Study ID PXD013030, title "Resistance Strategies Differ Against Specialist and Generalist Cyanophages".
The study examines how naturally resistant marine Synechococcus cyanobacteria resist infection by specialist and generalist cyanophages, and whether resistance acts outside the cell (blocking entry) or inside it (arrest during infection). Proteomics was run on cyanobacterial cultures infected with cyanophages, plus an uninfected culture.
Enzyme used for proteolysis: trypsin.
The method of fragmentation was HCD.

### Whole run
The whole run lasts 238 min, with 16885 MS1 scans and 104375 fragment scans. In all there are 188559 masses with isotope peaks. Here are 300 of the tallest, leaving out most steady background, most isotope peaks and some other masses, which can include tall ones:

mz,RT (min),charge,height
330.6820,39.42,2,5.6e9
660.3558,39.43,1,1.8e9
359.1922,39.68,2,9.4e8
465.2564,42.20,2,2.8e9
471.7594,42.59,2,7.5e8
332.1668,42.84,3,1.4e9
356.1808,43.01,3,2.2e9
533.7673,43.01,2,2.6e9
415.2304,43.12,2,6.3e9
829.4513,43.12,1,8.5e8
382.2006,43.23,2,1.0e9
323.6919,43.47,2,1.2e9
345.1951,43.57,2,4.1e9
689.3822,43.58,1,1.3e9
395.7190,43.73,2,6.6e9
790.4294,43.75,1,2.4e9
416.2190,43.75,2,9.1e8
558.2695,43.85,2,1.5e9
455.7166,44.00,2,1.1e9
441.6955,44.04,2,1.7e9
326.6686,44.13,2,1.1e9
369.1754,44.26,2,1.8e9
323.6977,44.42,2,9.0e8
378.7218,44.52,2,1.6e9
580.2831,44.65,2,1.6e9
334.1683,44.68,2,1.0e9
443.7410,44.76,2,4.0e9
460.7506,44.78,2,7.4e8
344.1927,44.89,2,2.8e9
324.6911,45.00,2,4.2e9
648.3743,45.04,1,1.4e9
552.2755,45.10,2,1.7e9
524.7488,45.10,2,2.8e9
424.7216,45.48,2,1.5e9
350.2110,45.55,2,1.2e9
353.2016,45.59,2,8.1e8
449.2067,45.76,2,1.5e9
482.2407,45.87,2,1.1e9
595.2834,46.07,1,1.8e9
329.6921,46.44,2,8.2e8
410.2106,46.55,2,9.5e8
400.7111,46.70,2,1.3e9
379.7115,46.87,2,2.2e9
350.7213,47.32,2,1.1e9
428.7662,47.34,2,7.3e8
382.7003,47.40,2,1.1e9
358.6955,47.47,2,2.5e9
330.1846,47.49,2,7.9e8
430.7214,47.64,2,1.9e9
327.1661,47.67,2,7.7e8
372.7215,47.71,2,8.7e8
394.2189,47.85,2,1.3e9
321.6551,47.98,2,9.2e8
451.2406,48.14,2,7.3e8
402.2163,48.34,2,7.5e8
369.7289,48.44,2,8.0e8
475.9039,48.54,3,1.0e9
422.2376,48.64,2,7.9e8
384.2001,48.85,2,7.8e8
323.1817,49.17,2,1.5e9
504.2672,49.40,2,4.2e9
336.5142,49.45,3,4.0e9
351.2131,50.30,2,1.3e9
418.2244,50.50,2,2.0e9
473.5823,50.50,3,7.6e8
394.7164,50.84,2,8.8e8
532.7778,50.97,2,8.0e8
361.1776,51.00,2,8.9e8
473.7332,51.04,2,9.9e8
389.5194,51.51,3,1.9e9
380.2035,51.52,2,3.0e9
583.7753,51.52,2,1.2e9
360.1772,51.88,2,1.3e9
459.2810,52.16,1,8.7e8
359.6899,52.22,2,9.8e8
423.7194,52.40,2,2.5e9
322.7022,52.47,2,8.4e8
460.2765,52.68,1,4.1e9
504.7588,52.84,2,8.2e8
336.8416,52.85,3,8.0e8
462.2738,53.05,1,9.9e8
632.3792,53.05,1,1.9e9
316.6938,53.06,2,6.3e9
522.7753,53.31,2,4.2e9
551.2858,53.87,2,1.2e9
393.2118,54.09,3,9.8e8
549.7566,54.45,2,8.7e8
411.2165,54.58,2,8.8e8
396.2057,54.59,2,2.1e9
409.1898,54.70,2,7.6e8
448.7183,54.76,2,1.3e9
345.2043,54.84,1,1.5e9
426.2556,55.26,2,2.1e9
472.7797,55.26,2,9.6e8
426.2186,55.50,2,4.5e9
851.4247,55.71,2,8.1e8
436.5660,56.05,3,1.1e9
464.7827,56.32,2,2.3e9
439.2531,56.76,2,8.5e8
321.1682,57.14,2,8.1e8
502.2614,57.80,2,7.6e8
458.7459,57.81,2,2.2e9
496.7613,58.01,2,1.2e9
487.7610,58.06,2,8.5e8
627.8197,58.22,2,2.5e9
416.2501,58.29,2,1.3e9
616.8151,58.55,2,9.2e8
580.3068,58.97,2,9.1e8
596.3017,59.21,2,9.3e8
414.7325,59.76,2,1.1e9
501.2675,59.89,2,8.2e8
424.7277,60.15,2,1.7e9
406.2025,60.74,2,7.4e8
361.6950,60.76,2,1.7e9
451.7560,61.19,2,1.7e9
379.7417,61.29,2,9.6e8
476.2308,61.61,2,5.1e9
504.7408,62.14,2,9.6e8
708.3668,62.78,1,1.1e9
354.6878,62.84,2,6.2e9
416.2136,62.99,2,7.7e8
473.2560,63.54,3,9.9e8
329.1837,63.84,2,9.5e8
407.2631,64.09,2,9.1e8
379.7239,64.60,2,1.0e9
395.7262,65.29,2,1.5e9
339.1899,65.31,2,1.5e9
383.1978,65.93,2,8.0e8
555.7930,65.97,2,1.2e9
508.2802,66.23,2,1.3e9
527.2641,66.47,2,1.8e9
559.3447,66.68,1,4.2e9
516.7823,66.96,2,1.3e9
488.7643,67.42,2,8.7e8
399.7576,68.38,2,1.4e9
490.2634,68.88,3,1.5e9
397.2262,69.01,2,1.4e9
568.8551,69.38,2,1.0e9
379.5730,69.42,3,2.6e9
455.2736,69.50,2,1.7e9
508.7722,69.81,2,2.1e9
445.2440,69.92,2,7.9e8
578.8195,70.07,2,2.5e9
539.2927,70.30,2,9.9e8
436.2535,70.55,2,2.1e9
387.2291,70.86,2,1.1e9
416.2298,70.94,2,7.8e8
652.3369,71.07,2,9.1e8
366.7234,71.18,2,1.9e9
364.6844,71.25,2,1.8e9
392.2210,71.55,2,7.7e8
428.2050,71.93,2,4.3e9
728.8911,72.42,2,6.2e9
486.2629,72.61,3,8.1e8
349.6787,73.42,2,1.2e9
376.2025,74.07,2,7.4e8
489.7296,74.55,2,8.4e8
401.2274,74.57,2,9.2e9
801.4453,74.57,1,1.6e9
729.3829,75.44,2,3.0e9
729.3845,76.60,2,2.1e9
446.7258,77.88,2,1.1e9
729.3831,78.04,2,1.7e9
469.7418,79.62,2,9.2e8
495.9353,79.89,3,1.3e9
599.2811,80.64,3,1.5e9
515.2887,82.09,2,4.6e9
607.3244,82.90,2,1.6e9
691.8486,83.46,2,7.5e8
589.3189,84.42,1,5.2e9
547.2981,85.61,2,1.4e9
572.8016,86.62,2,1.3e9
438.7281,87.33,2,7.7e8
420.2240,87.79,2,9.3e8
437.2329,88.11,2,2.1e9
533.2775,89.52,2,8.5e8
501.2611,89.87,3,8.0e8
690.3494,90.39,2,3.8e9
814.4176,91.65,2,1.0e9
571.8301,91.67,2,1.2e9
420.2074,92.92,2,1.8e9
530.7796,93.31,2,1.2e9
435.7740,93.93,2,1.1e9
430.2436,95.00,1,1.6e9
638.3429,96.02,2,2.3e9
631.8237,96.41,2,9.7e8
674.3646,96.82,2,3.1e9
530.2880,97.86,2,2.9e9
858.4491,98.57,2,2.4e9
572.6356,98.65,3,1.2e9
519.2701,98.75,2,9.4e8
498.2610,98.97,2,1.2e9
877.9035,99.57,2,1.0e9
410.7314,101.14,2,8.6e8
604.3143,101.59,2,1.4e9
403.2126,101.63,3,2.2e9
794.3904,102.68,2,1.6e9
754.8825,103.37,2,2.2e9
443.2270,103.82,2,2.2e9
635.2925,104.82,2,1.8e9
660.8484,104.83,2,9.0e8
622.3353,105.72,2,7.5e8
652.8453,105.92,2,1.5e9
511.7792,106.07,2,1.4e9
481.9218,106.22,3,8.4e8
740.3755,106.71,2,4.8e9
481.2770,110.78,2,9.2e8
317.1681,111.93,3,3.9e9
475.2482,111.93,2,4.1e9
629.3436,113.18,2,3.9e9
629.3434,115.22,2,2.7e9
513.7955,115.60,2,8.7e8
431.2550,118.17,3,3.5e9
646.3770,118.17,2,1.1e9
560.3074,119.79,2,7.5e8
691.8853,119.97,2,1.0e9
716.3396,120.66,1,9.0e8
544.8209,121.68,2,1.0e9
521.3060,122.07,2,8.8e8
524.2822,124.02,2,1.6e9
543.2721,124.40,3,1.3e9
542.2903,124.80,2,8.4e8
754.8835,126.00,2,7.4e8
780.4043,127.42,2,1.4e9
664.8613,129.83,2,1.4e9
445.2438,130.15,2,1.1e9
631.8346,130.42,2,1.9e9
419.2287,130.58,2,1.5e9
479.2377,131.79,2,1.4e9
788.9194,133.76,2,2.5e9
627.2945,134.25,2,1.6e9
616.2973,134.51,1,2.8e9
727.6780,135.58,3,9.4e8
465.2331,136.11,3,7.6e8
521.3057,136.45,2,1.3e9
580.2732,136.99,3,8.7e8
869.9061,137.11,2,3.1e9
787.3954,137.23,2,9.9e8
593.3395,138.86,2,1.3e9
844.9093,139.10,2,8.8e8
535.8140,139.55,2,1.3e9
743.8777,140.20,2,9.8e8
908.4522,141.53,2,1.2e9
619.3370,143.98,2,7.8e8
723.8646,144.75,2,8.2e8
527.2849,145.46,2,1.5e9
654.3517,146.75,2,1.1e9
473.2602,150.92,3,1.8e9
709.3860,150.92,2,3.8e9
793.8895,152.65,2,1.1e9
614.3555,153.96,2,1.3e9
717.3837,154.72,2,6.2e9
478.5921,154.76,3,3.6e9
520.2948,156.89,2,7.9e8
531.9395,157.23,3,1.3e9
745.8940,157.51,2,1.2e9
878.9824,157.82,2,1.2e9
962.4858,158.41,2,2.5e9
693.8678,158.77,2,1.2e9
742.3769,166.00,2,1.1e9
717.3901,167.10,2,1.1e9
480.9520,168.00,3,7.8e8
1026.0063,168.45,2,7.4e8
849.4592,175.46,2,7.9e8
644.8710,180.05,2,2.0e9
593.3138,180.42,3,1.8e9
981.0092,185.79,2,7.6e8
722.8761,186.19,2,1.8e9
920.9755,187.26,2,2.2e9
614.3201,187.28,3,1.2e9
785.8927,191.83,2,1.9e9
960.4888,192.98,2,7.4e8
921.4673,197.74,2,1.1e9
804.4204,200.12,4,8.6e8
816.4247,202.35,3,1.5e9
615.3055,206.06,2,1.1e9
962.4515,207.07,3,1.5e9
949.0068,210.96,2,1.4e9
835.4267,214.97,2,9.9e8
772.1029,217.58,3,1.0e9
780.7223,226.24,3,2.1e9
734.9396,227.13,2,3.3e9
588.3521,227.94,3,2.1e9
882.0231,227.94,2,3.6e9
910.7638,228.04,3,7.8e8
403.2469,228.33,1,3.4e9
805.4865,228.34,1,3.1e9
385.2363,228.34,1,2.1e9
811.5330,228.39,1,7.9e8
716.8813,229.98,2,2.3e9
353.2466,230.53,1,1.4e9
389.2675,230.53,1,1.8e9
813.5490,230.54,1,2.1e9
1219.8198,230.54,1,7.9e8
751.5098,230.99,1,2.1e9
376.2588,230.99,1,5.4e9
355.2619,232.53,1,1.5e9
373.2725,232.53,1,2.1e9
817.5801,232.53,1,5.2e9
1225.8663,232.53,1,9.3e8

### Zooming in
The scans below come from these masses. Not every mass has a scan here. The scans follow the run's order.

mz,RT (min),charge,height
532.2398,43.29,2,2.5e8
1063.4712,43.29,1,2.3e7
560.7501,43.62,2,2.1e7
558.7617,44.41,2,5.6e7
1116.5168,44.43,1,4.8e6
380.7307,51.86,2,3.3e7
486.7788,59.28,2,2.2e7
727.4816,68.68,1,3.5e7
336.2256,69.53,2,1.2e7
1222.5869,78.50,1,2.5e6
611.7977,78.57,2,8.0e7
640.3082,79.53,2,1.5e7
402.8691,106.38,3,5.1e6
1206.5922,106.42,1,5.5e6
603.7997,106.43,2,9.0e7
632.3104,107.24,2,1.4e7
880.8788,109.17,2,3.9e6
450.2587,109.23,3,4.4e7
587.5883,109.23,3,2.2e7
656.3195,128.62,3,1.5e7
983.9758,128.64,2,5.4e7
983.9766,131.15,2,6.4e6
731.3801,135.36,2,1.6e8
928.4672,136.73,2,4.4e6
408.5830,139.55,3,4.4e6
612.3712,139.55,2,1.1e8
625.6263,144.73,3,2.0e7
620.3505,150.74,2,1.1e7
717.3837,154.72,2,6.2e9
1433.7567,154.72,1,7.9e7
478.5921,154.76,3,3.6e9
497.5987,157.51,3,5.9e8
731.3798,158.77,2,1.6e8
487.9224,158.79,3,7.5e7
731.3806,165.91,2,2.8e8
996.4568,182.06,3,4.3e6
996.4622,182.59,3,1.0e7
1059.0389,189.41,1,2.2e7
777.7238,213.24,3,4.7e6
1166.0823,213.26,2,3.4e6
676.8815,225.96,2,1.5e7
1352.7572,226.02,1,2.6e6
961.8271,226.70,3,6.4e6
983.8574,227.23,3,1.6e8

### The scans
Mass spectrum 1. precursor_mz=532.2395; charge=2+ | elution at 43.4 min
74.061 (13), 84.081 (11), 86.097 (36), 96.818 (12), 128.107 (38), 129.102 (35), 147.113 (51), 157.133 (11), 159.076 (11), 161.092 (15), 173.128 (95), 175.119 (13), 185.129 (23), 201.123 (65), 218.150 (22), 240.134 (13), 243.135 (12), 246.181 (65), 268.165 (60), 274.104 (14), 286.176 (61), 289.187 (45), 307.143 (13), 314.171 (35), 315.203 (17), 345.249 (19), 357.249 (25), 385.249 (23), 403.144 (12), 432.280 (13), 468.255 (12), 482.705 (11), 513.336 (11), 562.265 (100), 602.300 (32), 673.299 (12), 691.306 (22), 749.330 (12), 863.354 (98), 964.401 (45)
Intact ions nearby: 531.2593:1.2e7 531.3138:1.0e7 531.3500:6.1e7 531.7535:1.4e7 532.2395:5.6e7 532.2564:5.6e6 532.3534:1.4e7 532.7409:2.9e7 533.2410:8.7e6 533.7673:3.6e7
Hits: {"VTGDEPGTC[+57.0215]K": "very high"}
Ions assigned: y1 (147.113), y2 (307.143), y5 (562.265), y6 (691.306), y8 (863.354), y9 (964.401), y9^2 (482.705), b2 (201.123), y1-H2O (129.102), y6-H2O (673.299), b3-H2O (240.134), a2 (173.128), internal-TG (159.076), internal-TGD (274.104), internal-TGDE (403.144), imm. T (74.061), imm. K-NH3 (84.081)

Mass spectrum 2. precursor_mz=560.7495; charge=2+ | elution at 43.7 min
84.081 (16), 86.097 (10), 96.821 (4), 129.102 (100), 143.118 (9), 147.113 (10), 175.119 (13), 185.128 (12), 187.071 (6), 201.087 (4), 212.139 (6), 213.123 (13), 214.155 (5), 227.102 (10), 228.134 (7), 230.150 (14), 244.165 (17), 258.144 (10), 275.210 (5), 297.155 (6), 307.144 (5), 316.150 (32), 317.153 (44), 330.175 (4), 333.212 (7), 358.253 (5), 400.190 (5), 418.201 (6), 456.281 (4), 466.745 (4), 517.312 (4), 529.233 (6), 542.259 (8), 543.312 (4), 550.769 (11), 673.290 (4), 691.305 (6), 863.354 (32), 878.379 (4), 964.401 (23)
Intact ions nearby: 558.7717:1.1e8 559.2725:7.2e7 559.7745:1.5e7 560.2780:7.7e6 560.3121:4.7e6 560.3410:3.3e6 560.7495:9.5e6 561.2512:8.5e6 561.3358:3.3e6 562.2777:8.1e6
Relative to scan 1, this peptide measures about 57.02 Da heavier. Recurring here: that scan's y1, y2, y6, y8 and y9. Shifted by that mass: scan 1's b2 to 258.144.
Hits: {"[+57.0215]-VTGDEPGTC[+57.0215]K": "high"}
Ions assigned: y1 (147.113), y2 (307.144), y6 (691.305), y8 (863.354), y9 (964.401), b2 (258.144), y6-H2O (673.290), b3-H2O (297.155), a1 (129.102), a2 (230.150), internal-EP (227.102), imm. K-NH3 (84.081)

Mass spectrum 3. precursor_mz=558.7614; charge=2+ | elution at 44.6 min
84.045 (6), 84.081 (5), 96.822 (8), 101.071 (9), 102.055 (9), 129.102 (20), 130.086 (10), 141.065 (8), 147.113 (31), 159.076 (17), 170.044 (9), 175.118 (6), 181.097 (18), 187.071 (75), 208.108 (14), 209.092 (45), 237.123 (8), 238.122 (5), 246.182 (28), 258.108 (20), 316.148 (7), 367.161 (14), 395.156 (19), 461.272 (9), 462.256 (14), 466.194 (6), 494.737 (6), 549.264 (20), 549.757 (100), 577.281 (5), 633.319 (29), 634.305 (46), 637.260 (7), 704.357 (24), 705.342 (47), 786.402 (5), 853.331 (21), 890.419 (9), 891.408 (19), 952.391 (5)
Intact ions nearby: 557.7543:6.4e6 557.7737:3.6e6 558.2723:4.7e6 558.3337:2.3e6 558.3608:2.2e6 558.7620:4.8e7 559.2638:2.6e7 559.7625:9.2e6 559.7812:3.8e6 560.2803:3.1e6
Hits: {"QPGEAGDSQ[+0.9840]VK": "very high"}
Ions assigned: y1 (147.113), y2 (246.182), y4 (462.256), y5 (577.281), y6 (634.305), y7 (705.342), y9 (891.408), y10^2 (494.737), y1-H2O (129.102), y1-NH3 (130.086), b2-H2O (208.108), b2-NH3 (209.092), b4-NH3 (395.156), b5-NH3 (466.194), b7-H2O (637.260), b9-H2O (853.331), a1 (101.071), prec-H2O^2 (549.757), internal-GE-CO (159.076), internal-GE (187.071), internal-GEA (258.108), internal-SQ[+0.9840]V (316.148), imm. E-H2O (84.045), imm. K-NH3 (84.081), imm. E (102.055)

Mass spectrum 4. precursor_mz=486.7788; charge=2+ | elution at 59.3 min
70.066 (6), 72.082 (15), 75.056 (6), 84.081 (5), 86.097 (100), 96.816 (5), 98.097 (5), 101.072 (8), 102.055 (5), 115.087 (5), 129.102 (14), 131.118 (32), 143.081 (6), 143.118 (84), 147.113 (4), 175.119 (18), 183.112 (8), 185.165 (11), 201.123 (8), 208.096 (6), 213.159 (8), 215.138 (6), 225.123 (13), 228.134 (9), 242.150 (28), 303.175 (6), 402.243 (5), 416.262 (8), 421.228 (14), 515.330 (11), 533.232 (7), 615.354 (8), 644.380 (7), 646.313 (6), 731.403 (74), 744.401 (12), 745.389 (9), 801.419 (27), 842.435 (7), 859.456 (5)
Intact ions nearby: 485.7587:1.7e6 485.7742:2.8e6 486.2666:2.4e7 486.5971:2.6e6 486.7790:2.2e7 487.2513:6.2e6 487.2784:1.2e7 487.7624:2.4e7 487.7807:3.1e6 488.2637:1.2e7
Hits: {"LQSEVIQR": "very high"}
Ions assigned: y1 (175.119), y2 (303.175), y3 (416.262), y4 (515.330), y6 (731.403), y7 (859.456), b2 (242.150), y7-NH3 (842.435), y7-H2O^2 (421.228), b2-NH3 (225.123), internal-VI-CO (185.165), internal-VI (213.159), imm. V (72.082), imm. L/I (86.097), imm. Q (101.072), imm. E (102.055)

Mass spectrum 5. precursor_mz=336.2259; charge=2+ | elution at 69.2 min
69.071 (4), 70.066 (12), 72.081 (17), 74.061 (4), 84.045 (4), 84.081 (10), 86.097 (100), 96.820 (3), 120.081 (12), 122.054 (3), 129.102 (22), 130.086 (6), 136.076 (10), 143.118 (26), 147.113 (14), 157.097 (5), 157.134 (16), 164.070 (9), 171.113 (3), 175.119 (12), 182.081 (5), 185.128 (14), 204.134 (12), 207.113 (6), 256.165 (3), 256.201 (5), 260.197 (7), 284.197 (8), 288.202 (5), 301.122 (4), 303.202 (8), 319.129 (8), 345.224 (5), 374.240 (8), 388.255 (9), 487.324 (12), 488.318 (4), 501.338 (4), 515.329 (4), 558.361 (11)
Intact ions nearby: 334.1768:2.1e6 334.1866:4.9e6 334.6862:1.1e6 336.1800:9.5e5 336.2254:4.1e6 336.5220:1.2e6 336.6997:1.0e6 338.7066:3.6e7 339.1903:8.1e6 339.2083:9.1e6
Hits: {"LAVAGLK": "very high"}
Ions assigned: y1 (147.113), y2 (260.197), y4 (388.255), y5 (487.324), y6 (558.361), b2 (185.128), b3 (284.197), y1-H2O (129.102), y1-NH3 (130.086), a2 (157.134), a3 (256.201), internal-AV-CO (143.118), internal-AV (171.113), imm. V (72.081), imm. K-NH3 (84.081), imm. L/I (86.097)

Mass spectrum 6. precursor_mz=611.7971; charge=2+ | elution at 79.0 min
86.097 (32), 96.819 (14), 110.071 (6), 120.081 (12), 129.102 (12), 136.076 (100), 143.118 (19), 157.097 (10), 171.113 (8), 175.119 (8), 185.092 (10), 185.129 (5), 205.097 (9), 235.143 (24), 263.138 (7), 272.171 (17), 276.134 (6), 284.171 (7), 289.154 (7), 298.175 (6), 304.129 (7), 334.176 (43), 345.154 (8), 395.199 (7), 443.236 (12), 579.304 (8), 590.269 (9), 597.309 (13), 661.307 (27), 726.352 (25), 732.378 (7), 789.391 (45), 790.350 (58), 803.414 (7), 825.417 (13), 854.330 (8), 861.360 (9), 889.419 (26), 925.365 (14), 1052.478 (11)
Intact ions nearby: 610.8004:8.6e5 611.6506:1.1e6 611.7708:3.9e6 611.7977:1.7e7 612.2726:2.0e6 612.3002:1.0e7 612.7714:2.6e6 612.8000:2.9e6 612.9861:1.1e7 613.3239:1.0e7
Hits: {"GLYVEAM[+15.9949]GNPR": "very high"}
Ions assigned: y1 (175.119), y2 (272.171), y4 (443.236), y5 (590.269), y6 (661.307), y7 (790.350), y8 (889.419), y9 (1052.478), b2 (171.113), b3 (334.176), y6-CH4SO (597.309), y7-CH4SO (726.352), y8-CH4SO (825.417), a2 (143.118), internal-YV-CO (235.143), internal-YV (263.138), imm. L/I (86.097), imm. Y (136.076)

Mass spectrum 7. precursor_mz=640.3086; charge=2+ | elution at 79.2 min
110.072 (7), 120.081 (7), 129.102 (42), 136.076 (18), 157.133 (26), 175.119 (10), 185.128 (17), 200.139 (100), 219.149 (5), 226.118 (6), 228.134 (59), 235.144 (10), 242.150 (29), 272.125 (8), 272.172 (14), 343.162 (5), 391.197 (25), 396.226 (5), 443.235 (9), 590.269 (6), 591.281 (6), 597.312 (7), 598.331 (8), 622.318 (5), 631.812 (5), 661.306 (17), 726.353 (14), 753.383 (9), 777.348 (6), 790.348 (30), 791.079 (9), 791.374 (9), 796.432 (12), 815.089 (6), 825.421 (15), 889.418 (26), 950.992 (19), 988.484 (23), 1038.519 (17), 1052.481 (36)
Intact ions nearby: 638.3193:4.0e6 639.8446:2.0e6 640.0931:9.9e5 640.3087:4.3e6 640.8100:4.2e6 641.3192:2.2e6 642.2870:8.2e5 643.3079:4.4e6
Relative to scan 6, the neutral mass is about 57.02 Da heavier. Recurring here: scan 6's y1, y2, y4, y5, y6, y7, y8 and y9. Moved by the same mass: that scan's b2 to 228.134, b3 to 391.197.
Hits: {"[+57.0215]-GLYVEAM[+15.9949]GNPR": "moderate"}
Ions assigned: y1 (175.119), y2 (272.172), y4 (443.235), y5 (590.269), y6 (661.306), y7 (790.348), y8 (889.418), y9 (1052.481), b2 (228.134), b3 (391.197), y6-CH4SO (597.312), y7-CH4SO (726.353), y8-CH4SO (825.421), y9-CH4SO (988.484), a2 (200.139), imm. Y (136.076)

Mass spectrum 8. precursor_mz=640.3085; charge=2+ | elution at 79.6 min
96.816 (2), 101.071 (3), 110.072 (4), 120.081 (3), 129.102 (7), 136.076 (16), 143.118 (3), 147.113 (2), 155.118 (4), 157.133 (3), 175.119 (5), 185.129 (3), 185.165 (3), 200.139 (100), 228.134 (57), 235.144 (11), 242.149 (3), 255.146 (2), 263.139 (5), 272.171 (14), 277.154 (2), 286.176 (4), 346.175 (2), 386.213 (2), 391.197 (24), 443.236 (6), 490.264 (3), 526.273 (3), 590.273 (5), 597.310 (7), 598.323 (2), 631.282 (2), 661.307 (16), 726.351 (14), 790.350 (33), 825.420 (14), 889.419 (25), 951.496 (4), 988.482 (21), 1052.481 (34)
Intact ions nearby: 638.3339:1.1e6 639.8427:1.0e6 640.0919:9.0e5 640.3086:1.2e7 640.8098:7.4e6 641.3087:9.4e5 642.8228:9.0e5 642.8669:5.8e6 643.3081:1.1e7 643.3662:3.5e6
Compared with scan 6, the neutral mass is about 57.02 Da heavier. The peaks in common include that scan's y1, y2, y4, y5, y6, y7, y8 and y9. Shifted by that mass: that scan's b2 to 228.134, b3 to 391.197.
Hits: {"[+57.0215]-GLYVEAM[+15.9949]GNPR": "moderate"}
Ions assigned: y1 (175.119), y2 (272.171), y3 (386.213), y4 (443.236), y5 (590.273), y6 (661.307), y7 (790.350), y8 (889.419), y9 (1052.481), b2 (228.134), b3 (391.197), b4 (490.264), y2-NH3 (255.146), y5-CH4SO (526.273), y6-CH4SO (597.310), y7-CH4SO (726.351), y8-CH4SO (825.420), y9-CH4SO (988.482), a2 (200.139), internal-YV-CO (235.144), internal-YV (263.139), internal-LY (277.154), imm. Y (136.076)

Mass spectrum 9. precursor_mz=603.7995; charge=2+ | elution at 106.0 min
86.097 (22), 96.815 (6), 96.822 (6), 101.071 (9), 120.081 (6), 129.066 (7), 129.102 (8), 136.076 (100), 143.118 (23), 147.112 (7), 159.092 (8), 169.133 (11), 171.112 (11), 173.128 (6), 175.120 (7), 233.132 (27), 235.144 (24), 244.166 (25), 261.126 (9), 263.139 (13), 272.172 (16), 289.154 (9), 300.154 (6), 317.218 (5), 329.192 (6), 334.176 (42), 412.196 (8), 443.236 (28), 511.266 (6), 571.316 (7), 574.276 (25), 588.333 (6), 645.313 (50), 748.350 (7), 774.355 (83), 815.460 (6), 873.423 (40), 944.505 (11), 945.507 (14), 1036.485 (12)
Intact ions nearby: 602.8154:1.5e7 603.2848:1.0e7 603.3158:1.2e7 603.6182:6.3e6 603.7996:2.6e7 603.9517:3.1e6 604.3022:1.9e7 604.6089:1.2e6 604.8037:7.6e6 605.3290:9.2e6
Relative to scan 6, the neutral mass is about 16.00 Da lighter. The peaks in common include scan 6's b2, b3, y1, y2 and y4. Shifted by that mass: scan 6's y5 to 574.276, y6 to 645.313, y7 to 774.355, y8 to 873.423, y9 to 1036.485.
Hits: {"GLYVEAMGNPR": "very high"}
Ions assigned: y1 (175.120), y2 (272.172), y4 (443.236), y5 (574.276), y6 (645.313), y7 (774.355), y8 (873.423), y9 (1036.485), b2 (171.112), b3 (334.176), a2 (143.118), internal-YV-CO (235.144), internal-YV (263.139), internal-VEA (300.154), imm. L/I (86.097), imm. Y (136.076)
Probable second peptide in the scan: M[+15.9949]IENLAAEGLK, charge 2, m/z 602.82; its peaks: y1 (147.112), b2 (261.126), y3 (317.218), y6 (588.333), y8 (815.460), y9 (944.505)

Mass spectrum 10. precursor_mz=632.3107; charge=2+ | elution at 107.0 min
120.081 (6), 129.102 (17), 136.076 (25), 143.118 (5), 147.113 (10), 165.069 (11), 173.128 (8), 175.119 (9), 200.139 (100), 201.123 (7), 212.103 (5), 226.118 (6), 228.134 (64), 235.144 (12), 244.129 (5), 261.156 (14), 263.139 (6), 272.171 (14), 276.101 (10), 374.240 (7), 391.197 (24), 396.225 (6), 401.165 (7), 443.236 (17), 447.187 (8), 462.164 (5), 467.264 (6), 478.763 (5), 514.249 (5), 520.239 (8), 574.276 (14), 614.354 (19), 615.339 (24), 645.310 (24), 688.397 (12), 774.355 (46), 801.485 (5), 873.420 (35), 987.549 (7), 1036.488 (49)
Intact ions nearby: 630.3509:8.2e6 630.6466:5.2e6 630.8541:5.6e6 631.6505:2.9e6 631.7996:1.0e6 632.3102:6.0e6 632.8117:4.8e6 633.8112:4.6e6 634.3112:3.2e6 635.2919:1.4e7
Relative to scan 9, the neutral mass is about 57.02 Da heavier. Shared peaks include scan 9's y1, y2, y4, y5, y6, y7, y8 and y9. Moved by the same mass: scan 9's b2 to 228.134, b3 to 391.197.
Hits: {"[+57.0215]-GLYVEAMGNPR": "moderate"}
Ions assigned: y1 (175.119), y2 (272.171), y4 (443.236), y5 (574.276), y6 (645.310), y7 (774.355), y8 (873.420), y9 (1036.488), b2 (228.134), b3 (391.197), a2 (200.139), internal-NP (212.103), internal-YV-CO (235.144), internal-YV (263.139), imm. Y (136.076)

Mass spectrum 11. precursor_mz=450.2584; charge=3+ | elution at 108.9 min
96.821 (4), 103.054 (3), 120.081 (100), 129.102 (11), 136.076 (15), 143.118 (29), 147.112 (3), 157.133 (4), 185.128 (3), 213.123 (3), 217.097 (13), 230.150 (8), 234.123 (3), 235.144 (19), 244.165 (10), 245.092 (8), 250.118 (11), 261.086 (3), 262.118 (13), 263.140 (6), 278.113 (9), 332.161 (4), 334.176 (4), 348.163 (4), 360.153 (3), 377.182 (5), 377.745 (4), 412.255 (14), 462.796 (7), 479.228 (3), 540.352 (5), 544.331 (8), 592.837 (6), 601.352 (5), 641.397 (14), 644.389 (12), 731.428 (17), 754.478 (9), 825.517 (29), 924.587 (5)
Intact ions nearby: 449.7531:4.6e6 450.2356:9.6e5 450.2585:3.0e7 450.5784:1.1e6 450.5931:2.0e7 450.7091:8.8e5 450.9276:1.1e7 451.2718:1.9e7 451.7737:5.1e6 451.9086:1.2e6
Hits: {"FNYVALTKPAPK": "very high"}
Ions assigned: y1 (147.112), y2 (244.165), y4 (412.255), y5 (540.352), y6 (641.397), y7 (754.478), y7^2 (377.745), y8 (825.517), y9 (924.587), y9^2 (462.796), y10^2 (544.331), y11^2 (601.352), b2 (262.118), y1-H2O (129.102), b2-NH3 (245.092), a2 (234.123), internal-AL-CO (157.133), internal-AL (185.128), internal-TK (230.150), internal-YV-CO (235.144), internal-NY-CO (250.118), internal-YV (263.140), internal-NY (278.113), internal-YVA (334.176), internal-NYV (377.182), imm. F (120.081), imm. Y (136.076)

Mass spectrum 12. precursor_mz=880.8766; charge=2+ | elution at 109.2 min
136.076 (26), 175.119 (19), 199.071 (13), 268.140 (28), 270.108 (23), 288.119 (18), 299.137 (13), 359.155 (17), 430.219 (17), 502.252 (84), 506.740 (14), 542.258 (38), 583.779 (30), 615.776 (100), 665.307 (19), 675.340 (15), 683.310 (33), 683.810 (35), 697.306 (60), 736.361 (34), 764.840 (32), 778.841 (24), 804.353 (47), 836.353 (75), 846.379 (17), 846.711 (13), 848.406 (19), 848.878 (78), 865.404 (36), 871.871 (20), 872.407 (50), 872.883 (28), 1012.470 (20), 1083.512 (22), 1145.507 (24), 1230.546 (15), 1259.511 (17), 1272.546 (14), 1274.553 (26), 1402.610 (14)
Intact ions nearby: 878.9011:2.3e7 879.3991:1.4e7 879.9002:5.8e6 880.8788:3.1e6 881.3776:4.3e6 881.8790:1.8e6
Hits: {"[-17.0265]-QRPHPHEFAM[+15.9949]YYDA": "very high"}
Ions assigned: y10 (1259.511), b2 (268.140), b4 (502.252), b6 (736.361), b7 (865.404), b8 (1012.470), b8^2 (506.740), b9 (1083.512), b9^2 (542.258), b10 (1230.546), b10^2 (615.776), b11^2 (697.306), b12^2 (778.841), b13^2 (836.353), prec-CH4SO^2 (848.878), prec-H2O^2 (871.871), imm. Y (136.076)

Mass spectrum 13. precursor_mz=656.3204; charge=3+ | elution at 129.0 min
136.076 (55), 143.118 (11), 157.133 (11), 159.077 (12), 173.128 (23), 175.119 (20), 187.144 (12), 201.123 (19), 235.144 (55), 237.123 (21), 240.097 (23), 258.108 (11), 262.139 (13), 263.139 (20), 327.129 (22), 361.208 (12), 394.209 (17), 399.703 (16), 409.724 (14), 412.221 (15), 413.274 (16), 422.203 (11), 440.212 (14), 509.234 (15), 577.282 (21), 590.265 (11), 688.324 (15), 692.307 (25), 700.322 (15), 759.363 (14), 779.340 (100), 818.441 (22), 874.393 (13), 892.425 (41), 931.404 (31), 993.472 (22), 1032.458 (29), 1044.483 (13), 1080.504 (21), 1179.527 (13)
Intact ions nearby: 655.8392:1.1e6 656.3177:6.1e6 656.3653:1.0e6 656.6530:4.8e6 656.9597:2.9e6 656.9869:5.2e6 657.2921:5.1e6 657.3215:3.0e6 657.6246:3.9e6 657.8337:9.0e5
Hits: {"EQSISITGASTLSDSEVDK": "very high"}
Ions assigned: y2 (262.139), y3 (361.208), y5 (577.282), y6 (692.307), y7 (779.340), y8 (892.425), y9 (993.472), y10 (1080.504), b2 (258.108), b2-H2O (240.097), b3-H2O (327.129), b4-H2O (440.212)

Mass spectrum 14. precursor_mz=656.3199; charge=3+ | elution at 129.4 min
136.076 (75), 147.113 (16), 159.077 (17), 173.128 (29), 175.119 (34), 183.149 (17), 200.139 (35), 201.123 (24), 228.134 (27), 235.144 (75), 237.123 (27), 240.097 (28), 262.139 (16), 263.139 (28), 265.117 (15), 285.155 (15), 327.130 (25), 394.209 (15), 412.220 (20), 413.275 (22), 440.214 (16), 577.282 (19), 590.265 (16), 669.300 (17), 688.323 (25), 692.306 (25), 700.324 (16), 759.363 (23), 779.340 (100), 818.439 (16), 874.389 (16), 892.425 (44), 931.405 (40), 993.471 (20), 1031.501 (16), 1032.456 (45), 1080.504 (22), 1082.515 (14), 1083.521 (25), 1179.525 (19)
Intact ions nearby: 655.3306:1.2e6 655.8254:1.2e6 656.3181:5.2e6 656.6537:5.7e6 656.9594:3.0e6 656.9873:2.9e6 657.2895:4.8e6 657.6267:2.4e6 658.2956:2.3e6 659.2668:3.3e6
Same precursor as scan 13 and at about the same time. Shared peaks include that scan's y2, y5, y6, y7, y8, y9 and y10.
Hits: {"EQSISITGASTLSDSEVDK": "high"}
Ions assigned: y1 (147.113), y2 (262.139), y5 (577.282), y6 (692.306), y7 (779.340), y8 (892.425), y9 (993.471), y10 (1080.504), b2-H2O (240.097), b3-H2O (327.130), b4-H2O (440.214)

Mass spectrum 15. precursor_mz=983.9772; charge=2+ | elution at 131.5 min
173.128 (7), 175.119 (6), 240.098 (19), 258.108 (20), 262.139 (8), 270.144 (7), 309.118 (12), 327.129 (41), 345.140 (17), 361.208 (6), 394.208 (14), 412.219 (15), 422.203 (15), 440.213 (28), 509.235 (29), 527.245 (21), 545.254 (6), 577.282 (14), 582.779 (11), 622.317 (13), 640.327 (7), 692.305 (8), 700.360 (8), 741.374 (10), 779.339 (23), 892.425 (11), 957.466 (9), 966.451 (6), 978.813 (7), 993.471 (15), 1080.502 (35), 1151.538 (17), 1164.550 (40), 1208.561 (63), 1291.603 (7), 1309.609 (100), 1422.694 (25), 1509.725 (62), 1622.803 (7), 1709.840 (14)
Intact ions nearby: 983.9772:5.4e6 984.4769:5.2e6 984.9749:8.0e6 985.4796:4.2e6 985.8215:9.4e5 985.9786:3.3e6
The same neutral mass as scan 13, in a different charge state, but 2 min later. The peaks in common include that scan's y2, y3, y5, y6, y7, y8, y9 and y10.
Hits: {"EQSISITGASTLSDSEVDK": "very high"}
Ions assigned: y2 (262.139), y3 (361.208), y5 (577.282), y6 (692.305), y7 (779.339), y8 (892.425), y9 (993.471), y10 (1080.502), y11 (1151.538), y12 (1208.561), y13 (1309.609), y14 (1422.694), y15 (1509.725), y16 (1622.803), y17 (1709.840), b2 (258.108), b3 (345.140), b5 (545.254), y13-H2O (1291.603), b2-H2O (240.098), b3-H2O (327.129), b4-H2O (440.213), b5-H2O (527.245), b6-H2O (640.327), b7-H2O (741.374)

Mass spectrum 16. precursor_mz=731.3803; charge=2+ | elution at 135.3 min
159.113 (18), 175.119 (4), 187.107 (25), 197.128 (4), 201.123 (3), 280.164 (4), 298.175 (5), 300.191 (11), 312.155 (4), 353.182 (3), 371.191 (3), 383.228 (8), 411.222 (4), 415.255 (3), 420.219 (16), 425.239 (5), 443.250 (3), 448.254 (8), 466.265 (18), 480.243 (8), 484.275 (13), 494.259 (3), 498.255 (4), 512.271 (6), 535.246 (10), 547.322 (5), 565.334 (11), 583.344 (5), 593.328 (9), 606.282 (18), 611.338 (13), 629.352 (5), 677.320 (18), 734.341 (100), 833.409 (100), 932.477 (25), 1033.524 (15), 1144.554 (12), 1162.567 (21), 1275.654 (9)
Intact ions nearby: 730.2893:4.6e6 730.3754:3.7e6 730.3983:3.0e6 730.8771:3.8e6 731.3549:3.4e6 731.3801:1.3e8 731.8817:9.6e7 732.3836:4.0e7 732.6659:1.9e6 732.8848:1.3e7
Hits: {"SVIT[+27.9949]TVVGAADSASR": "high"}
Ions assigned: y1 (175.119), y4 (420.219), y5 (535.246), y6 (606.282), y7 (677.320), y8 (734.341), y9 (833.409), y10 (932.477), y11 (1033.524), y12 (1162.567), y13 (1275.654), b2 (187.107), b3 (300.191), b6 (629.352), y12-H2O (1144.554), b4-H2O (411.222), b5-H2O (512.271), b6-H2O (611.338), a2 (159.113), internal-TV (201.123), internal-VIT[+27.9949]T (443.250)

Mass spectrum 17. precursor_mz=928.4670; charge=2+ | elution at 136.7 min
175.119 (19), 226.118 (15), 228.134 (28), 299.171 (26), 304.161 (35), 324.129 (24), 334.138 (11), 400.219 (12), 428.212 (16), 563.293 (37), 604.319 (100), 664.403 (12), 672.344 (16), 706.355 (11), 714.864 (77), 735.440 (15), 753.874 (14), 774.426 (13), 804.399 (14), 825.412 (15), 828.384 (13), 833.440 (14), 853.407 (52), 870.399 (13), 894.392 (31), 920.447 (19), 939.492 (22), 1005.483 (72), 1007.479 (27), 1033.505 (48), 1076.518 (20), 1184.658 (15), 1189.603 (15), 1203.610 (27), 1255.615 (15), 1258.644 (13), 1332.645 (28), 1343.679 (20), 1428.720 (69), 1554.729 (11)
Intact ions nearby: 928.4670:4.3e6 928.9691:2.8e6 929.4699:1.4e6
Hits: {"LNAEPQGLGSDAVPQGFR": "high"}
Ions assigned: y1 (175.119), y5 (604.319), y7 (774.426), y10 (1033.505), y12 (1203.610), y14 (1428.720), y14^2 (714.864), b2 (228.134), b3 (299.171), b4 (428.212), y14-NH3^2 (706.355), b14-NH3 (1332.645), a4 (400.219), internal-PQ (226.118)

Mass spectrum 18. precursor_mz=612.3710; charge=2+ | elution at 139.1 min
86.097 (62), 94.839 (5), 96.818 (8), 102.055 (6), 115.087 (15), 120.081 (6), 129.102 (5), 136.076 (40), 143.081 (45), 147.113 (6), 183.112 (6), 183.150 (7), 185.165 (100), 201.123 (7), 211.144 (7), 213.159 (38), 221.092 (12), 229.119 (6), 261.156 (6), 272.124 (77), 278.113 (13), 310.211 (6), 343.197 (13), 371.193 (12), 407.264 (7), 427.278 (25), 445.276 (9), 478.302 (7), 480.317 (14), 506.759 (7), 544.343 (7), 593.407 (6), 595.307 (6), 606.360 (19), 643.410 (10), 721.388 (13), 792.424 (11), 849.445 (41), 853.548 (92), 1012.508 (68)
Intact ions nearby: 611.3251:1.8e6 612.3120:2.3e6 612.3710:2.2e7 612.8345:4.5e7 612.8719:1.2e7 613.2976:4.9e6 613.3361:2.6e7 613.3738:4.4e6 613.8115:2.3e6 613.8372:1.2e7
Hits: {"AAEVPIVVAINK": "very high"}
Ions assigned: y1 (147.113), y2 (261.156), y4 (445.276), y5 (544.343), y6 (643.410), y8 (853.548), y8^2 (427.278), b2 (143.081), b3 (272.124), b4 (371.193), y1-H2O (129.102), a2 (115.087), a4 (343.197), internal-PI-CO (183.150), internal-EV-CO (201.123), internal-PI (211.144), internal-EV (229.119), internal-VPI (310.211), internal-PIVVA (480.317), imm. L/I (86.097), imm. E (102.055)
Probable second peptide in the scan: VIYGADGAAFLK, charge 2, m/z 612.83; its peaks: b2 (213.159), y3 (407.264), y4 (478.302), y6 (606.360), y7 (721.388), y8 (792.424), y9 (849.445), y10 (1012.508)

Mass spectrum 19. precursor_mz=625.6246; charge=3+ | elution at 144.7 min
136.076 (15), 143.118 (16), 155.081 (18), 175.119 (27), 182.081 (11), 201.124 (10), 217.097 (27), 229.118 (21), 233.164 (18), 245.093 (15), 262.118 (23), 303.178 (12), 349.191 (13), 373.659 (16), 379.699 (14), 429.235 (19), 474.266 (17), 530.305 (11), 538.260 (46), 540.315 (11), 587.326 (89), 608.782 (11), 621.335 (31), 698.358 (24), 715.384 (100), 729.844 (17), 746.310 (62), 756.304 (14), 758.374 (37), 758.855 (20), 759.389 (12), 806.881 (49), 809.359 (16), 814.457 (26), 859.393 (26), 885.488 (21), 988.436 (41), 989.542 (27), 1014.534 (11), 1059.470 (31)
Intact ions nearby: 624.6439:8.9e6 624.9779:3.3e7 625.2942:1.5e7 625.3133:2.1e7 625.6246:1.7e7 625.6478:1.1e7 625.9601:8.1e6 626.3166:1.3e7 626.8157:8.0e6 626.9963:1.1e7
Hits: {"FNPGLEDEDVHFAVER via the M+1 peak": "moderate", "FN[+0.9840]PGLEDEDVHFAVER": "very low"}
A deamidated peptide is hard to tell from a heavier isotope of the unmodified one.
Ions assigned, taking the likeliest candidate: y1 (175.119), y4 (474.266), y5 (621.335), y6^2 (379.699), y7^2 (429.235), y10^2 (608.782), y12^2 (729.844), y14^2 (806.881), y14^3 (538.260), b2 (262.118), b2-NH3 (245.093)

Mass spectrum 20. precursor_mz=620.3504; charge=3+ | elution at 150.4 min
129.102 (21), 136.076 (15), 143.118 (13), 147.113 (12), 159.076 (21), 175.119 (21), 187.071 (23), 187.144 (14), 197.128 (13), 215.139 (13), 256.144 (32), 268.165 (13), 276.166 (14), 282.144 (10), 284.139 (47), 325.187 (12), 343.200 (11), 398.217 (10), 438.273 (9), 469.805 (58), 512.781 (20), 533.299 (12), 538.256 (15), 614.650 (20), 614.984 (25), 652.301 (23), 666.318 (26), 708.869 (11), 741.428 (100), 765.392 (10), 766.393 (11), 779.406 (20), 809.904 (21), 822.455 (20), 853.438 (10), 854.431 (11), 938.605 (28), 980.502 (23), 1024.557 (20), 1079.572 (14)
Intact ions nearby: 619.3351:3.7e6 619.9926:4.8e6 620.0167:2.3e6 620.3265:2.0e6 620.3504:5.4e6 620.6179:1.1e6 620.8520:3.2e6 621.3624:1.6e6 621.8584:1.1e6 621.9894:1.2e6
Hits: {"FLHIDPVTLPHAAAVTR via the M+1 peak": "low", "VATAIATSTILQVEQVSK": "very low"}
Another sequence also explains some of the peaks.
Ions assigned, taking the likeliest candidate: y1 (175.119), y2 (276.166), y15^3 (533.299), b3 (398.217), b7 (822.455)

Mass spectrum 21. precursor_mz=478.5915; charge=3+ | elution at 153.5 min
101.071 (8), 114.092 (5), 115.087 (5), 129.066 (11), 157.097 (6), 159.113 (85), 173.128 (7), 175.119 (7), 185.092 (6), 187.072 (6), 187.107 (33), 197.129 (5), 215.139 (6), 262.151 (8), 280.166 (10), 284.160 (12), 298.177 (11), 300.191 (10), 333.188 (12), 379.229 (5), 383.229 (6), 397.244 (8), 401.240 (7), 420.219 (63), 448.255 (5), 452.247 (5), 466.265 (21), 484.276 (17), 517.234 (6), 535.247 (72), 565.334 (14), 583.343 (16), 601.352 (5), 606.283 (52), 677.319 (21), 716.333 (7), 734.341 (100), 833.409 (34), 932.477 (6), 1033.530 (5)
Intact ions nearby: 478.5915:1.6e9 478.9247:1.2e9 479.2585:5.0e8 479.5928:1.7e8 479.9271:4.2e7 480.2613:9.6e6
Against scan 16, this peptide measures about 27.99 Da lighter. Shared peaks include that scan's y4, y5, y6, y7, y8, y9, y10 and y11. Moved by the same mass: that scan's b6 to 601.352.
Hits: {"SVITTVVGAADSASR": "very high"}
Ions assigned: y1 (175.119), y2 (262.151), y3 (333.188), y4 (420.219), y5 (535.247), y6 (606.283), y7 (677.319), y8 (734.341), y9 (833.409), y10 (932.477), y11 (1033.530), b2 (187.107), b3 (300.191), b4 (401.240), b6 (601.352), y5-H2O (517.234), y8-H2O (716.333), b4-H2O (383.229), b5-H2O (484.276), b6-H2O (583.343), a2 (159.113), internal-GA-CO (101.071), internal-GA (129.066), internal-VG (157.097), internal-AD (187.072), internal-IT-H2O (197.129), internal-IT (215.139)

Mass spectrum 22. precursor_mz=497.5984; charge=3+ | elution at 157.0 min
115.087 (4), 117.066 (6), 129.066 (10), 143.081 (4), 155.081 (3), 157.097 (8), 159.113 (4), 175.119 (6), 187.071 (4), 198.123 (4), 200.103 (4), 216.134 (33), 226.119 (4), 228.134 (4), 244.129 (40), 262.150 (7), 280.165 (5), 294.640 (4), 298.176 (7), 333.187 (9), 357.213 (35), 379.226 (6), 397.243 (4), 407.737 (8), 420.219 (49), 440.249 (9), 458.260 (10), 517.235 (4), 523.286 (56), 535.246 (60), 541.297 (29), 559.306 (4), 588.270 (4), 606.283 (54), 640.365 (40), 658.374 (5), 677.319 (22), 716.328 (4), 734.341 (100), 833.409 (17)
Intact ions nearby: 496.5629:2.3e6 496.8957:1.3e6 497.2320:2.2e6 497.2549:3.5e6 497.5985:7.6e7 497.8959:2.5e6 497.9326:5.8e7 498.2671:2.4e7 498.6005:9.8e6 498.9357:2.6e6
Relative to scan 21, the neutral mass is about 57.02 Da heavier. Recurring here: scan 21's y2, y3, y4, y5, y6, y7, y8 and y9. Moved by the same mass: that scan's b2 to 244.129, b3 to 357.213, b4 to 458.260, b6 to 658.374.
Hits: {"[+57.0215]-SVITTVVGAADSASR": "moderate"}
Ions assigned: y1 (175.119), y2 (262.150), y3 (333.187), y4 (420.219), y5 (535.246), y6 (606.283), y7 (677.319), y8 (734.341), y9 (833.409), b2 (244.129), b3 (357.213), b4 (458.260), b5 (559.306), b6 (658.374), y5-H2O (517.235), y6-H2O (588.270), y6-H2O^2 (294.640), y8-H2O (716.328), b2-H2O (226.119), b4-H2O (440.249), b5-H2O (541.297), b6-H2O (640.365), a1 (117.066), a2 (216.134), internal-AA-CO (115.087), internal-GA (129.066), internal-AA (143.081), internal-VG (157.097), internal-AD (187.071), internal-GAA (200.103), internal-VGA (228.134)

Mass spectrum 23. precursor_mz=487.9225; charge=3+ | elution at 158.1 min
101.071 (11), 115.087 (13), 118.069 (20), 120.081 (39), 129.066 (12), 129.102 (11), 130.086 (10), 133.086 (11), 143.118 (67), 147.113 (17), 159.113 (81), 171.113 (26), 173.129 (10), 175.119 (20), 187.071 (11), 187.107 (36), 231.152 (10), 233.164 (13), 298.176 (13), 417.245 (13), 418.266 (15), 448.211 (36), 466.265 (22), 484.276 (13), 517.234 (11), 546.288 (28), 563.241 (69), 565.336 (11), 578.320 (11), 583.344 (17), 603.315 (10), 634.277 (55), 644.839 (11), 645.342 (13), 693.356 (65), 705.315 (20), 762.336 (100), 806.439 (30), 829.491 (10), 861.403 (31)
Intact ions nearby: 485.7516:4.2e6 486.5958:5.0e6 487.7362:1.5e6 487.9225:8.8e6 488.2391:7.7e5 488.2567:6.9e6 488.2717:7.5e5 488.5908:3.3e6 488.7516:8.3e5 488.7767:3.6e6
Hits: {"SVITTVVGAADS[+27.9949]ASR": "low", "SVITTVVGAADSAS[+27.9949]R": "low"}
Positional isomers that this scan does not fully resolve.
Ions assigned, taking the likeliest candidate: y1 (175.119), y4 (448.211), y5 (563.241), y6 (634.277), y7 (705.315), y8 (762.336), y9 (861.403), b2 (187.107), b5-H2O (484.276), b6-H2O (583.344), a2 (159.113), internal-GA-CO (101.071), internal-GA (129.066), internal-AD (187.071)

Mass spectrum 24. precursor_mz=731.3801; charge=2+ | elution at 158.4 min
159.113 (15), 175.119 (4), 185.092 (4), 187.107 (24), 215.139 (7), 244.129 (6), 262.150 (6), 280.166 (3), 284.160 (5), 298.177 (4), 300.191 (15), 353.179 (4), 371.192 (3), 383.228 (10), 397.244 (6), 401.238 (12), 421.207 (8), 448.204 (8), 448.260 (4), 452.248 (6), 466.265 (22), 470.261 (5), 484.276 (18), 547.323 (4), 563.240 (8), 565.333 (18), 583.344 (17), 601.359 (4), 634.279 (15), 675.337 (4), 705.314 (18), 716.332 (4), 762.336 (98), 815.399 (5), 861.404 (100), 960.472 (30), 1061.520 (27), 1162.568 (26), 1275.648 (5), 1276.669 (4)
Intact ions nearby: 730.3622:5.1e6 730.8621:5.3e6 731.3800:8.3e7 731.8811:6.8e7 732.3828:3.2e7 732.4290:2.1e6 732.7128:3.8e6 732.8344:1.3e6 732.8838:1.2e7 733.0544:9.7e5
Same precursor as scan 16, but 23 min later. A modification may sit on another residue here, which would move the fragments between the two sites. Recurring here: scan 16's b2, b3, y1, y12 and y13.
Hits: {"SVITTVVGAADS[+27.9949]ASR": "moderate", "SVITTVVGAADSAS[+27.9949]R": "very low"}
Positional isomers that this scan does not fully resolve.
Ions assigned, taking the likeliest candidate: y1 (175.119), y2 (262.150), y5 (563.240), y6 (634.279), y7 (705.314), y8 (762.336), y9 (861.404), y10 (960.472), y11 (1061.520), y12 (1162.568), y13 (1275.648), b2 (187.107), b3 (300.191), b4 (401.238), b6 (601.359), b4-H2O (383.228), b5-H2O (484.276), b6-H2O (583.344), a2 (159.113), internal-IT (215.139)

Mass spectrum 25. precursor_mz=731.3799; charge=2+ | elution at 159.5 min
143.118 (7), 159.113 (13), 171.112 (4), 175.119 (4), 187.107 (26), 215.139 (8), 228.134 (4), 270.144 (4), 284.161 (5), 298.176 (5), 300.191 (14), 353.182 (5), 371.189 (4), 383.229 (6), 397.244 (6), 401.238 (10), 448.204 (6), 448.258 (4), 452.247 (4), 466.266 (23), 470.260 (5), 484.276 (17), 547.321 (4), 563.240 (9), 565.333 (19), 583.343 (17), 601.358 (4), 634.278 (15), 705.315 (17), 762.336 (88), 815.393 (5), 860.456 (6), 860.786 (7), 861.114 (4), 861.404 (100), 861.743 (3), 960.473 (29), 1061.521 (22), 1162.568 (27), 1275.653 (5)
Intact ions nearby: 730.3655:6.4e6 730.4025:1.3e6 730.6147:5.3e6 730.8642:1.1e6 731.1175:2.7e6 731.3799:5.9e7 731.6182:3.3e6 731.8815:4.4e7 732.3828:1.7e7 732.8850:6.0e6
Hits: {"SVITTVVGAADS[+27.9949]ASR": "low", "SVITTVVGAADSAS[+27.9949]R": "low"}
Positional isomers that this scan does not fully resolve.
Ions assigned, taking the likeliest candidate: y1 (175.119), y5 (563.240), y6 (634.278), y7 (705.315), y8 (762.336), y9 (861.404), y10 (960.473), y11 (1061.521), y12 (1162.568), y13 (1275.653), b2 (187.107), b3 (300.191), b4 (401.238), b6 (601.358), b4-H2O (383.229), b5-H2O (484.276), b6-H2O (583.343), a2 (159.113), internal-IT (215.139), internal-VGA (228.134)

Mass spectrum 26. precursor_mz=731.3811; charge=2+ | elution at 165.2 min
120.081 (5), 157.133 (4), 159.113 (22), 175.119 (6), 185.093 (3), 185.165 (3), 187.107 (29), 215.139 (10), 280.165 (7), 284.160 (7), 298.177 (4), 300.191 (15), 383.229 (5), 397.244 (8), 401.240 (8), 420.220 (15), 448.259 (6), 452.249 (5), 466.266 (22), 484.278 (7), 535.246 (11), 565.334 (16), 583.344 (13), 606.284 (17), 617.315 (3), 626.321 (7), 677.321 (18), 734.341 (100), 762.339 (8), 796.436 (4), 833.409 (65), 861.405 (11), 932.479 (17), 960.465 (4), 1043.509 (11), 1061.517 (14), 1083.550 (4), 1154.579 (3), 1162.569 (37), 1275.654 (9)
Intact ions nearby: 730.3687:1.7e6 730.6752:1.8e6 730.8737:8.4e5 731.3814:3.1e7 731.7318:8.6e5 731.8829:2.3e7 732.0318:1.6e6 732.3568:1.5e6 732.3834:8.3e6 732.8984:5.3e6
The same precursor as scan 16, but 30 min later. A modification may sit on another residue here, which would move the fragments between the two sites. Shared peaks include scan 16's y5, y6, y7, y8, y9, y10, y12 and y13.
Hits: {"SVITT[+27.9949]VVGAADSASR": "moderate"}
Ions assigned: y1 (175.119), y4 (420.220), y5 (535.246), y6 (606.284), y7 (677.321), y8 (734.341), y9 (833.409), y10 (932.479), y11 (1061.517), y12 (1162.569), y13 (1275.654), b2 (187.107), b3 (300.191), b4 (401.240), y11-H2O (1043.509), b4-H2O (383.229), a2 (159.113), internal-IT (215.139)

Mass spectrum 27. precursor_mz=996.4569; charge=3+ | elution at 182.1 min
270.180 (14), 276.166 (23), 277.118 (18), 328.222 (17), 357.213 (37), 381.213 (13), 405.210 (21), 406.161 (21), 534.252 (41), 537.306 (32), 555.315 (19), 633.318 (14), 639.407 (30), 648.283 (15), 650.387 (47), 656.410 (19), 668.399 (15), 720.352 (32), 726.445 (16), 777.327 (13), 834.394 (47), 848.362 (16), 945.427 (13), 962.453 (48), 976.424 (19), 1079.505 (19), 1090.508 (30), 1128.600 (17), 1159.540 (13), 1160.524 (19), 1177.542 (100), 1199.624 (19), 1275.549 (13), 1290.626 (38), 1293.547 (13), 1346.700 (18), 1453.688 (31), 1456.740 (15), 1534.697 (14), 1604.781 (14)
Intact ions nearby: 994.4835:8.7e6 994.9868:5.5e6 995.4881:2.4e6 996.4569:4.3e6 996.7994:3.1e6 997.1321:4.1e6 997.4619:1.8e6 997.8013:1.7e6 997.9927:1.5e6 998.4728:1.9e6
Hits: {"FEELEEAGATSELQYLSQQNSVEETR": "high"}
Ions assigned: y2 (276.166), y3 (405.210), y4 (534.252), y5 (633.318), y6 (720.352), y7 (834.394), y8 (962.453), y9 (1090.508), y10 (1177.542), y11 (1290.626), y12 (1453.688), b2 (277.118), b3 (406.161), b5 (648.283), b6 (777.327), b7 (848.362), b9 (976.424), b12 (1293.547), b14 (1534.697), y8-NH3 (945.427), y10-H2O (1159.540), y10-NH3 (1160.524)
Probable second peptide in the scan: M[+15.9949]IQEEFADLEDPVLTAR, charge 2, m/z 996.99; its peaks: y6 (656.410), y11 (1199.624), y12 (1346.700), y14 (1604.781)

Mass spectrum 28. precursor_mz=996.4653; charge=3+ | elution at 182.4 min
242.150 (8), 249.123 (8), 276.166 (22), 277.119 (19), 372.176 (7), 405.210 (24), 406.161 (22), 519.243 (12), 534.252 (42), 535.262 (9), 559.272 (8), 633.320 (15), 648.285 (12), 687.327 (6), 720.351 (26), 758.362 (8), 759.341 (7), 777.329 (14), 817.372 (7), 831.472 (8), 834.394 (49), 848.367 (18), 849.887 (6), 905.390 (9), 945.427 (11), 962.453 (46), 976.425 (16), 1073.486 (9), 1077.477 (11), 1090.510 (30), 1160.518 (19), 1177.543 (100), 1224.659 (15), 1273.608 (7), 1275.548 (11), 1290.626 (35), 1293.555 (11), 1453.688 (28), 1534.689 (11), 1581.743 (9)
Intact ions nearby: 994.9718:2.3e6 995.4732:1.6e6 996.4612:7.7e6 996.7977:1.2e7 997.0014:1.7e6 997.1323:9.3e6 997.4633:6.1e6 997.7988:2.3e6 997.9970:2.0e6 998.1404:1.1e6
Same precursor as scan 27 and at about the same time. Shared peaks include that scan's y5, y6, y7, y8, y9, y10, y11 and y12.
Hits: {"FEELEEAGATSELQYLSQQNSVEETR": "very high"}
Ions assigned: y2 (276.166), y3 (405.210), y4 (534.252), y5 (633.320), y6 (720.351), y7 (834.394), y8 (962.453), y9 (1090.510), y10 (1177.543), y11 (1290.626), y12 (1453.688), y13 (1581.743), b2 (277.119), b3 (406.161), b4 (519.243), b5 (648.285), b6 (777.329), b7 (848.367), b8 (905.390), b9 (976.425), b10 (1077.477), b12 (1293.555), b14 (1534.689), y7-NH3 (817.372), y8-NH3 (945.427), y9-NH3 (1073.486), y10-NH3 (1160.518), y11-NH3 (1273.608), b12-H2O (1275.548), a2 (249.123), internal-LQ (242.150), internal-EEL (372.176)

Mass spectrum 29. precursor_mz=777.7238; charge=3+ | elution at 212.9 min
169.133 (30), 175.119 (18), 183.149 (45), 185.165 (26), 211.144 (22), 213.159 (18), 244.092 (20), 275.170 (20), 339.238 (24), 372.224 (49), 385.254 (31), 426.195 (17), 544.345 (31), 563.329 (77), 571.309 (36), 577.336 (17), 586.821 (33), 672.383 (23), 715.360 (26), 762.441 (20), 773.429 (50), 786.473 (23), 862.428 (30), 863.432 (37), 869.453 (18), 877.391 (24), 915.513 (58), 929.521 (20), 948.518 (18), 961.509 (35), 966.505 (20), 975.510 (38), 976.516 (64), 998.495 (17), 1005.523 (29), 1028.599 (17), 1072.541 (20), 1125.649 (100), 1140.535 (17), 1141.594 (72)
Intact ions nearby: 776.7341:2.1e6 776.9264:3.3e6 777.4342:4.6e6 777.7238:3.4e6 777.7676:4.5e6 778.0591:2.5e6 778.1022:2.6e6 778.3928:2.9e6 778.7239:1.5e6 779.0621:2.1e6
Hits: {"LSDEDFIGIEAPDGVTTWPIR": "high"}
Ions assigned: y1 (175.119), y3 (385.254), y5 (672.383), y6 (773.429), y8 (929.521), y10 (1141.594), y10^2 (571.309), b8 (877.391)

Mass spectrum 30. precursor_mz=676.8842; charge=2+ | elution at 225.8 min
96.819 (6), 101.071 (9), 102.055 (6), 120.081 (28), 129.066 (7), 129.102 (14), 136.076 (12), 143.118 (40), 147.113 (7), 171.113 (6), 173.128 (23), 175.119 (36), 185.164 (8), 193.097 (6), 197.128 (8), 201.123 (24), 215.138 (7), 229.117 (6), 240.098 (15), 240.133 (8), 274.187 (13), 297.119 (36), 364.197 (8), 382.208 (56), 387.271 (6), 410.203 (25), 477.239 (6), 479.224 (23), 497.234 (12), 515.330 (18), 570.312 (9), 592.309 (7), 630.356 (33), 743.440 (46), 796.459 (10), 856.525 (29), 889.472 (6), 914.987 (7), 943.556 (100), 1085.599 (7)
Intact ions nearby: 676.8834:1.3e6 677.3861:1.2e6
Hits: {"[-17.0265]-QQGISLLDQLVR": "high"}
Ions assigned: y1 (175.119), y2 (274.187), y3 (387.271), y4 (515.330), y5 (630.356), y6 (743.440), y7 (856.525), y8 (943.556), b2 (240.098), b3 (297.119), b4 (410.203), b5 (497.234), b5-H2O (479.224), b6-H2O (592.309), a4 (382.208), internal-GI-CO (143.118), internal-GI (171.113), internal-IS-CO (173.128), internal-IS (201.123), internal-LD (229.117), imm. Q (101.071)

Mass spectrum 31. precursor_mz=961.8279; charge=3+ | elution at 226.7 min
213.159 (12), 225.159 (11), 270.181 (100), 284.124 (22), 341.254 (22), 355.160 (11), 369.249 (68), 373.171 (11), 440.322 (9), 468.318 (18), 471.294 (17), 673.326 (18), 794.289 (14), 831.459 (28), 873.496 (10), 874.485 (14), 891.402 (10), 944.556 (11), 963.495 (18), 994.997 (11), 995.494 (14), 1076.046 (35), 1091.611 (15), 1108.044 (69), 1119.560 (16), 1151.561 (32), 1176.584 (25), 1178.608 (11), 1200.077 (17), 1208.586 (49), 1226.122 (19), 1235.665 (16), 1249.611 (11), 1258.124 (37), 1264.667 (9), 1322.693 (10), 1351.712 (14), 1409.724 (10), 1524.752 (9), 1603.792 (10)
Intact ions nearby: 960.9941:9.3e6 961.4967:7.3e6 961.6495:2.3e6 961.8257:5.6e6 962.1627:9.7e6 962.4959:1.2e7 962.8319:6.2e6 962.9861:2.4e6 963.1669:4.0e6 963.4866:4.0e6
Hits: {"GVLVVNSPEGNTIAAAEHALAM[+15.9949]M[+15.9949]LSLSR": "high"}
Ions assigned: y15 (1603.792), y19^2 (994.997), y21^2 (1108.044), y22^2 (1151.561), y23^2 (1208.586), y24^2 (1258.124), b3 (270.181), b4 (369.249), b5 (468.318), b14 (1351.712), y21-CH4SO^2 (1076.046), y22-CH4SO^2 (1119.560), y23-CH4SO^2 (1176.584), y23-NH3^2 (1200.077), y24-CH4SO^2 (1226.122), y24-NH3^2 (1249.611), a4 (341.254), a5 (440.322), internal-VL (213.159), internal-PEG (284.124), y19^2+i (995.494)

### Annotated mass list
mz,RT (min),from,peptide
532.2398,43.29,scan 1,VTGDEPGTC[+57.0215]K
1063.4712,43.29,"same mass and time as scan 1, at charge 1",VTGDEPGTC[+57.0215]K
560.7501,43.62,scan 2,[+57.0215]-VTGDEPGTC[+57.0215]K
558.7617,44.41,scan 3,QPGEAGDSQ[+0.9840]VK
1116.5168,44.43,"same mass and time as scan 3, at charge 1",QPGEAGDSQ[+0.9840]VK
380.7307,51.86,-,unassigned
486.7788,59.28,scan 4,LQSEVIQR
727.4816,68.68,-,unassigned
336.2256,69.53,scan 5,LAVAGLK
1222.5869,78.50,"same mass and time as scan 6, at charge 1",GLYVEAM[+15.9949]GNPR
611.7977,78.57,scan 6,GLYVEAM[+15.9949]GNPR
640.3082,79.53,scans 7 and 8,[+57.0215]-GLYVEAM[+15.9949]GNPR (uncertain)
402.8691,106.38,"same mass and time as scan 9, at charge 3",GLYVEAMGNPR
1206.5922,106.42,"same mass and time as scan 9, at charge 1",GLYVEAMGNPR
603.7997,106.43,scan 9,GLYVEAMGNPR
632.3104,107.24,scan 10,[+57.0215]-GLYVEAMGNPR (uncertain)
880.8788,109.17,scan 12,[-17.0265]-QRPHPHEFAM[+15.9949]YYDA
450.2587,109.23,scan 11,FNYVALTKPAPK
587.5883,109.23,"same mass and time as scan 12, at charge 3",[-17.0265]-QRPHPHEFAM[+15.9949]YYDA
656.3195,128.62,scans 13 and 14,EQSISITGASTLSDSEVDK
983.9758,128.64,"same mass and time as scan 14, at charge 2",EQSISITGASTLSDSEVDK
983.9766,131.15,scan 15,EQSISITGASTLSDSEVDK
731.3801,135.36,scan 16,SVIT[+27.9949]TVVGAADSASR
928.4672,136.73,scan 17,LNAEPQGLGSDAVPQGFR
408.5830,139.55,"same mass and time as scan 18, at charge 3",AAEVPIVVAINK
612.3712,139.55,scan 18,AAEVPIVVAINK
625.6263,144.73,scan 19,FNPGLEDEDVHFAVER via the M+1 peak (uncertain)
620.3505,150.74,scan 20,FLHIDPVTLPHAAAVTR via the M+1 peak (only a guess)
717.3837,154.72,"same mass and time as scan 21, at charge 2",SVITTVVGAADSASR
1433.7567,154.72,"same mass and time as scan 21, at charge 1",SVITTVVGAADSASR
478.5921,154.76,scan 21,SVITTVVGAADSASR
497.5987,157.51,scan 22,[+57.0215]-SVITTVVGAADSASR (uncertain)
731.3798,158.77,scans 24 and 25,SVITTVVGAADS[+27.9949]ASR (site uncertain)
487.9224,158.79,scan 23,SVITTVVGAADS[+27.9949]ASR (site uncertain)
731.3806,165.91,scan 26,SVITT[+27.9949]VVGAADSASR (uncertain)
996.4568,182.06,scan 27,FEELEEAGATSELQYLSQQNSVEETR
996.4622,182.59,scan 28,FEELEEAGATSELQYLSQQNSVEETR
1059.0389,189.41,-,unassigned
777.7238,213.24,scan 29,LSDEDFIGIEAPDGVTTWPIR
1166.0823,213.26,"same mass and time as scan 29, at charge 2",LSDEDFIGIEAPDGVTTWPIR
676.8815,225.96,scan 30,[-17.0265]-QQGISLLDQLVR
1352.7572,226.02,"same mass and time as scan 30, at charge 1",[-17.0265]-QQGISLLDQLVR
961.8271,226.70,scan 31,GVLVVNSPEGNTIAAAEHALAM[+15.9949]M[+15.9949]LSLSR
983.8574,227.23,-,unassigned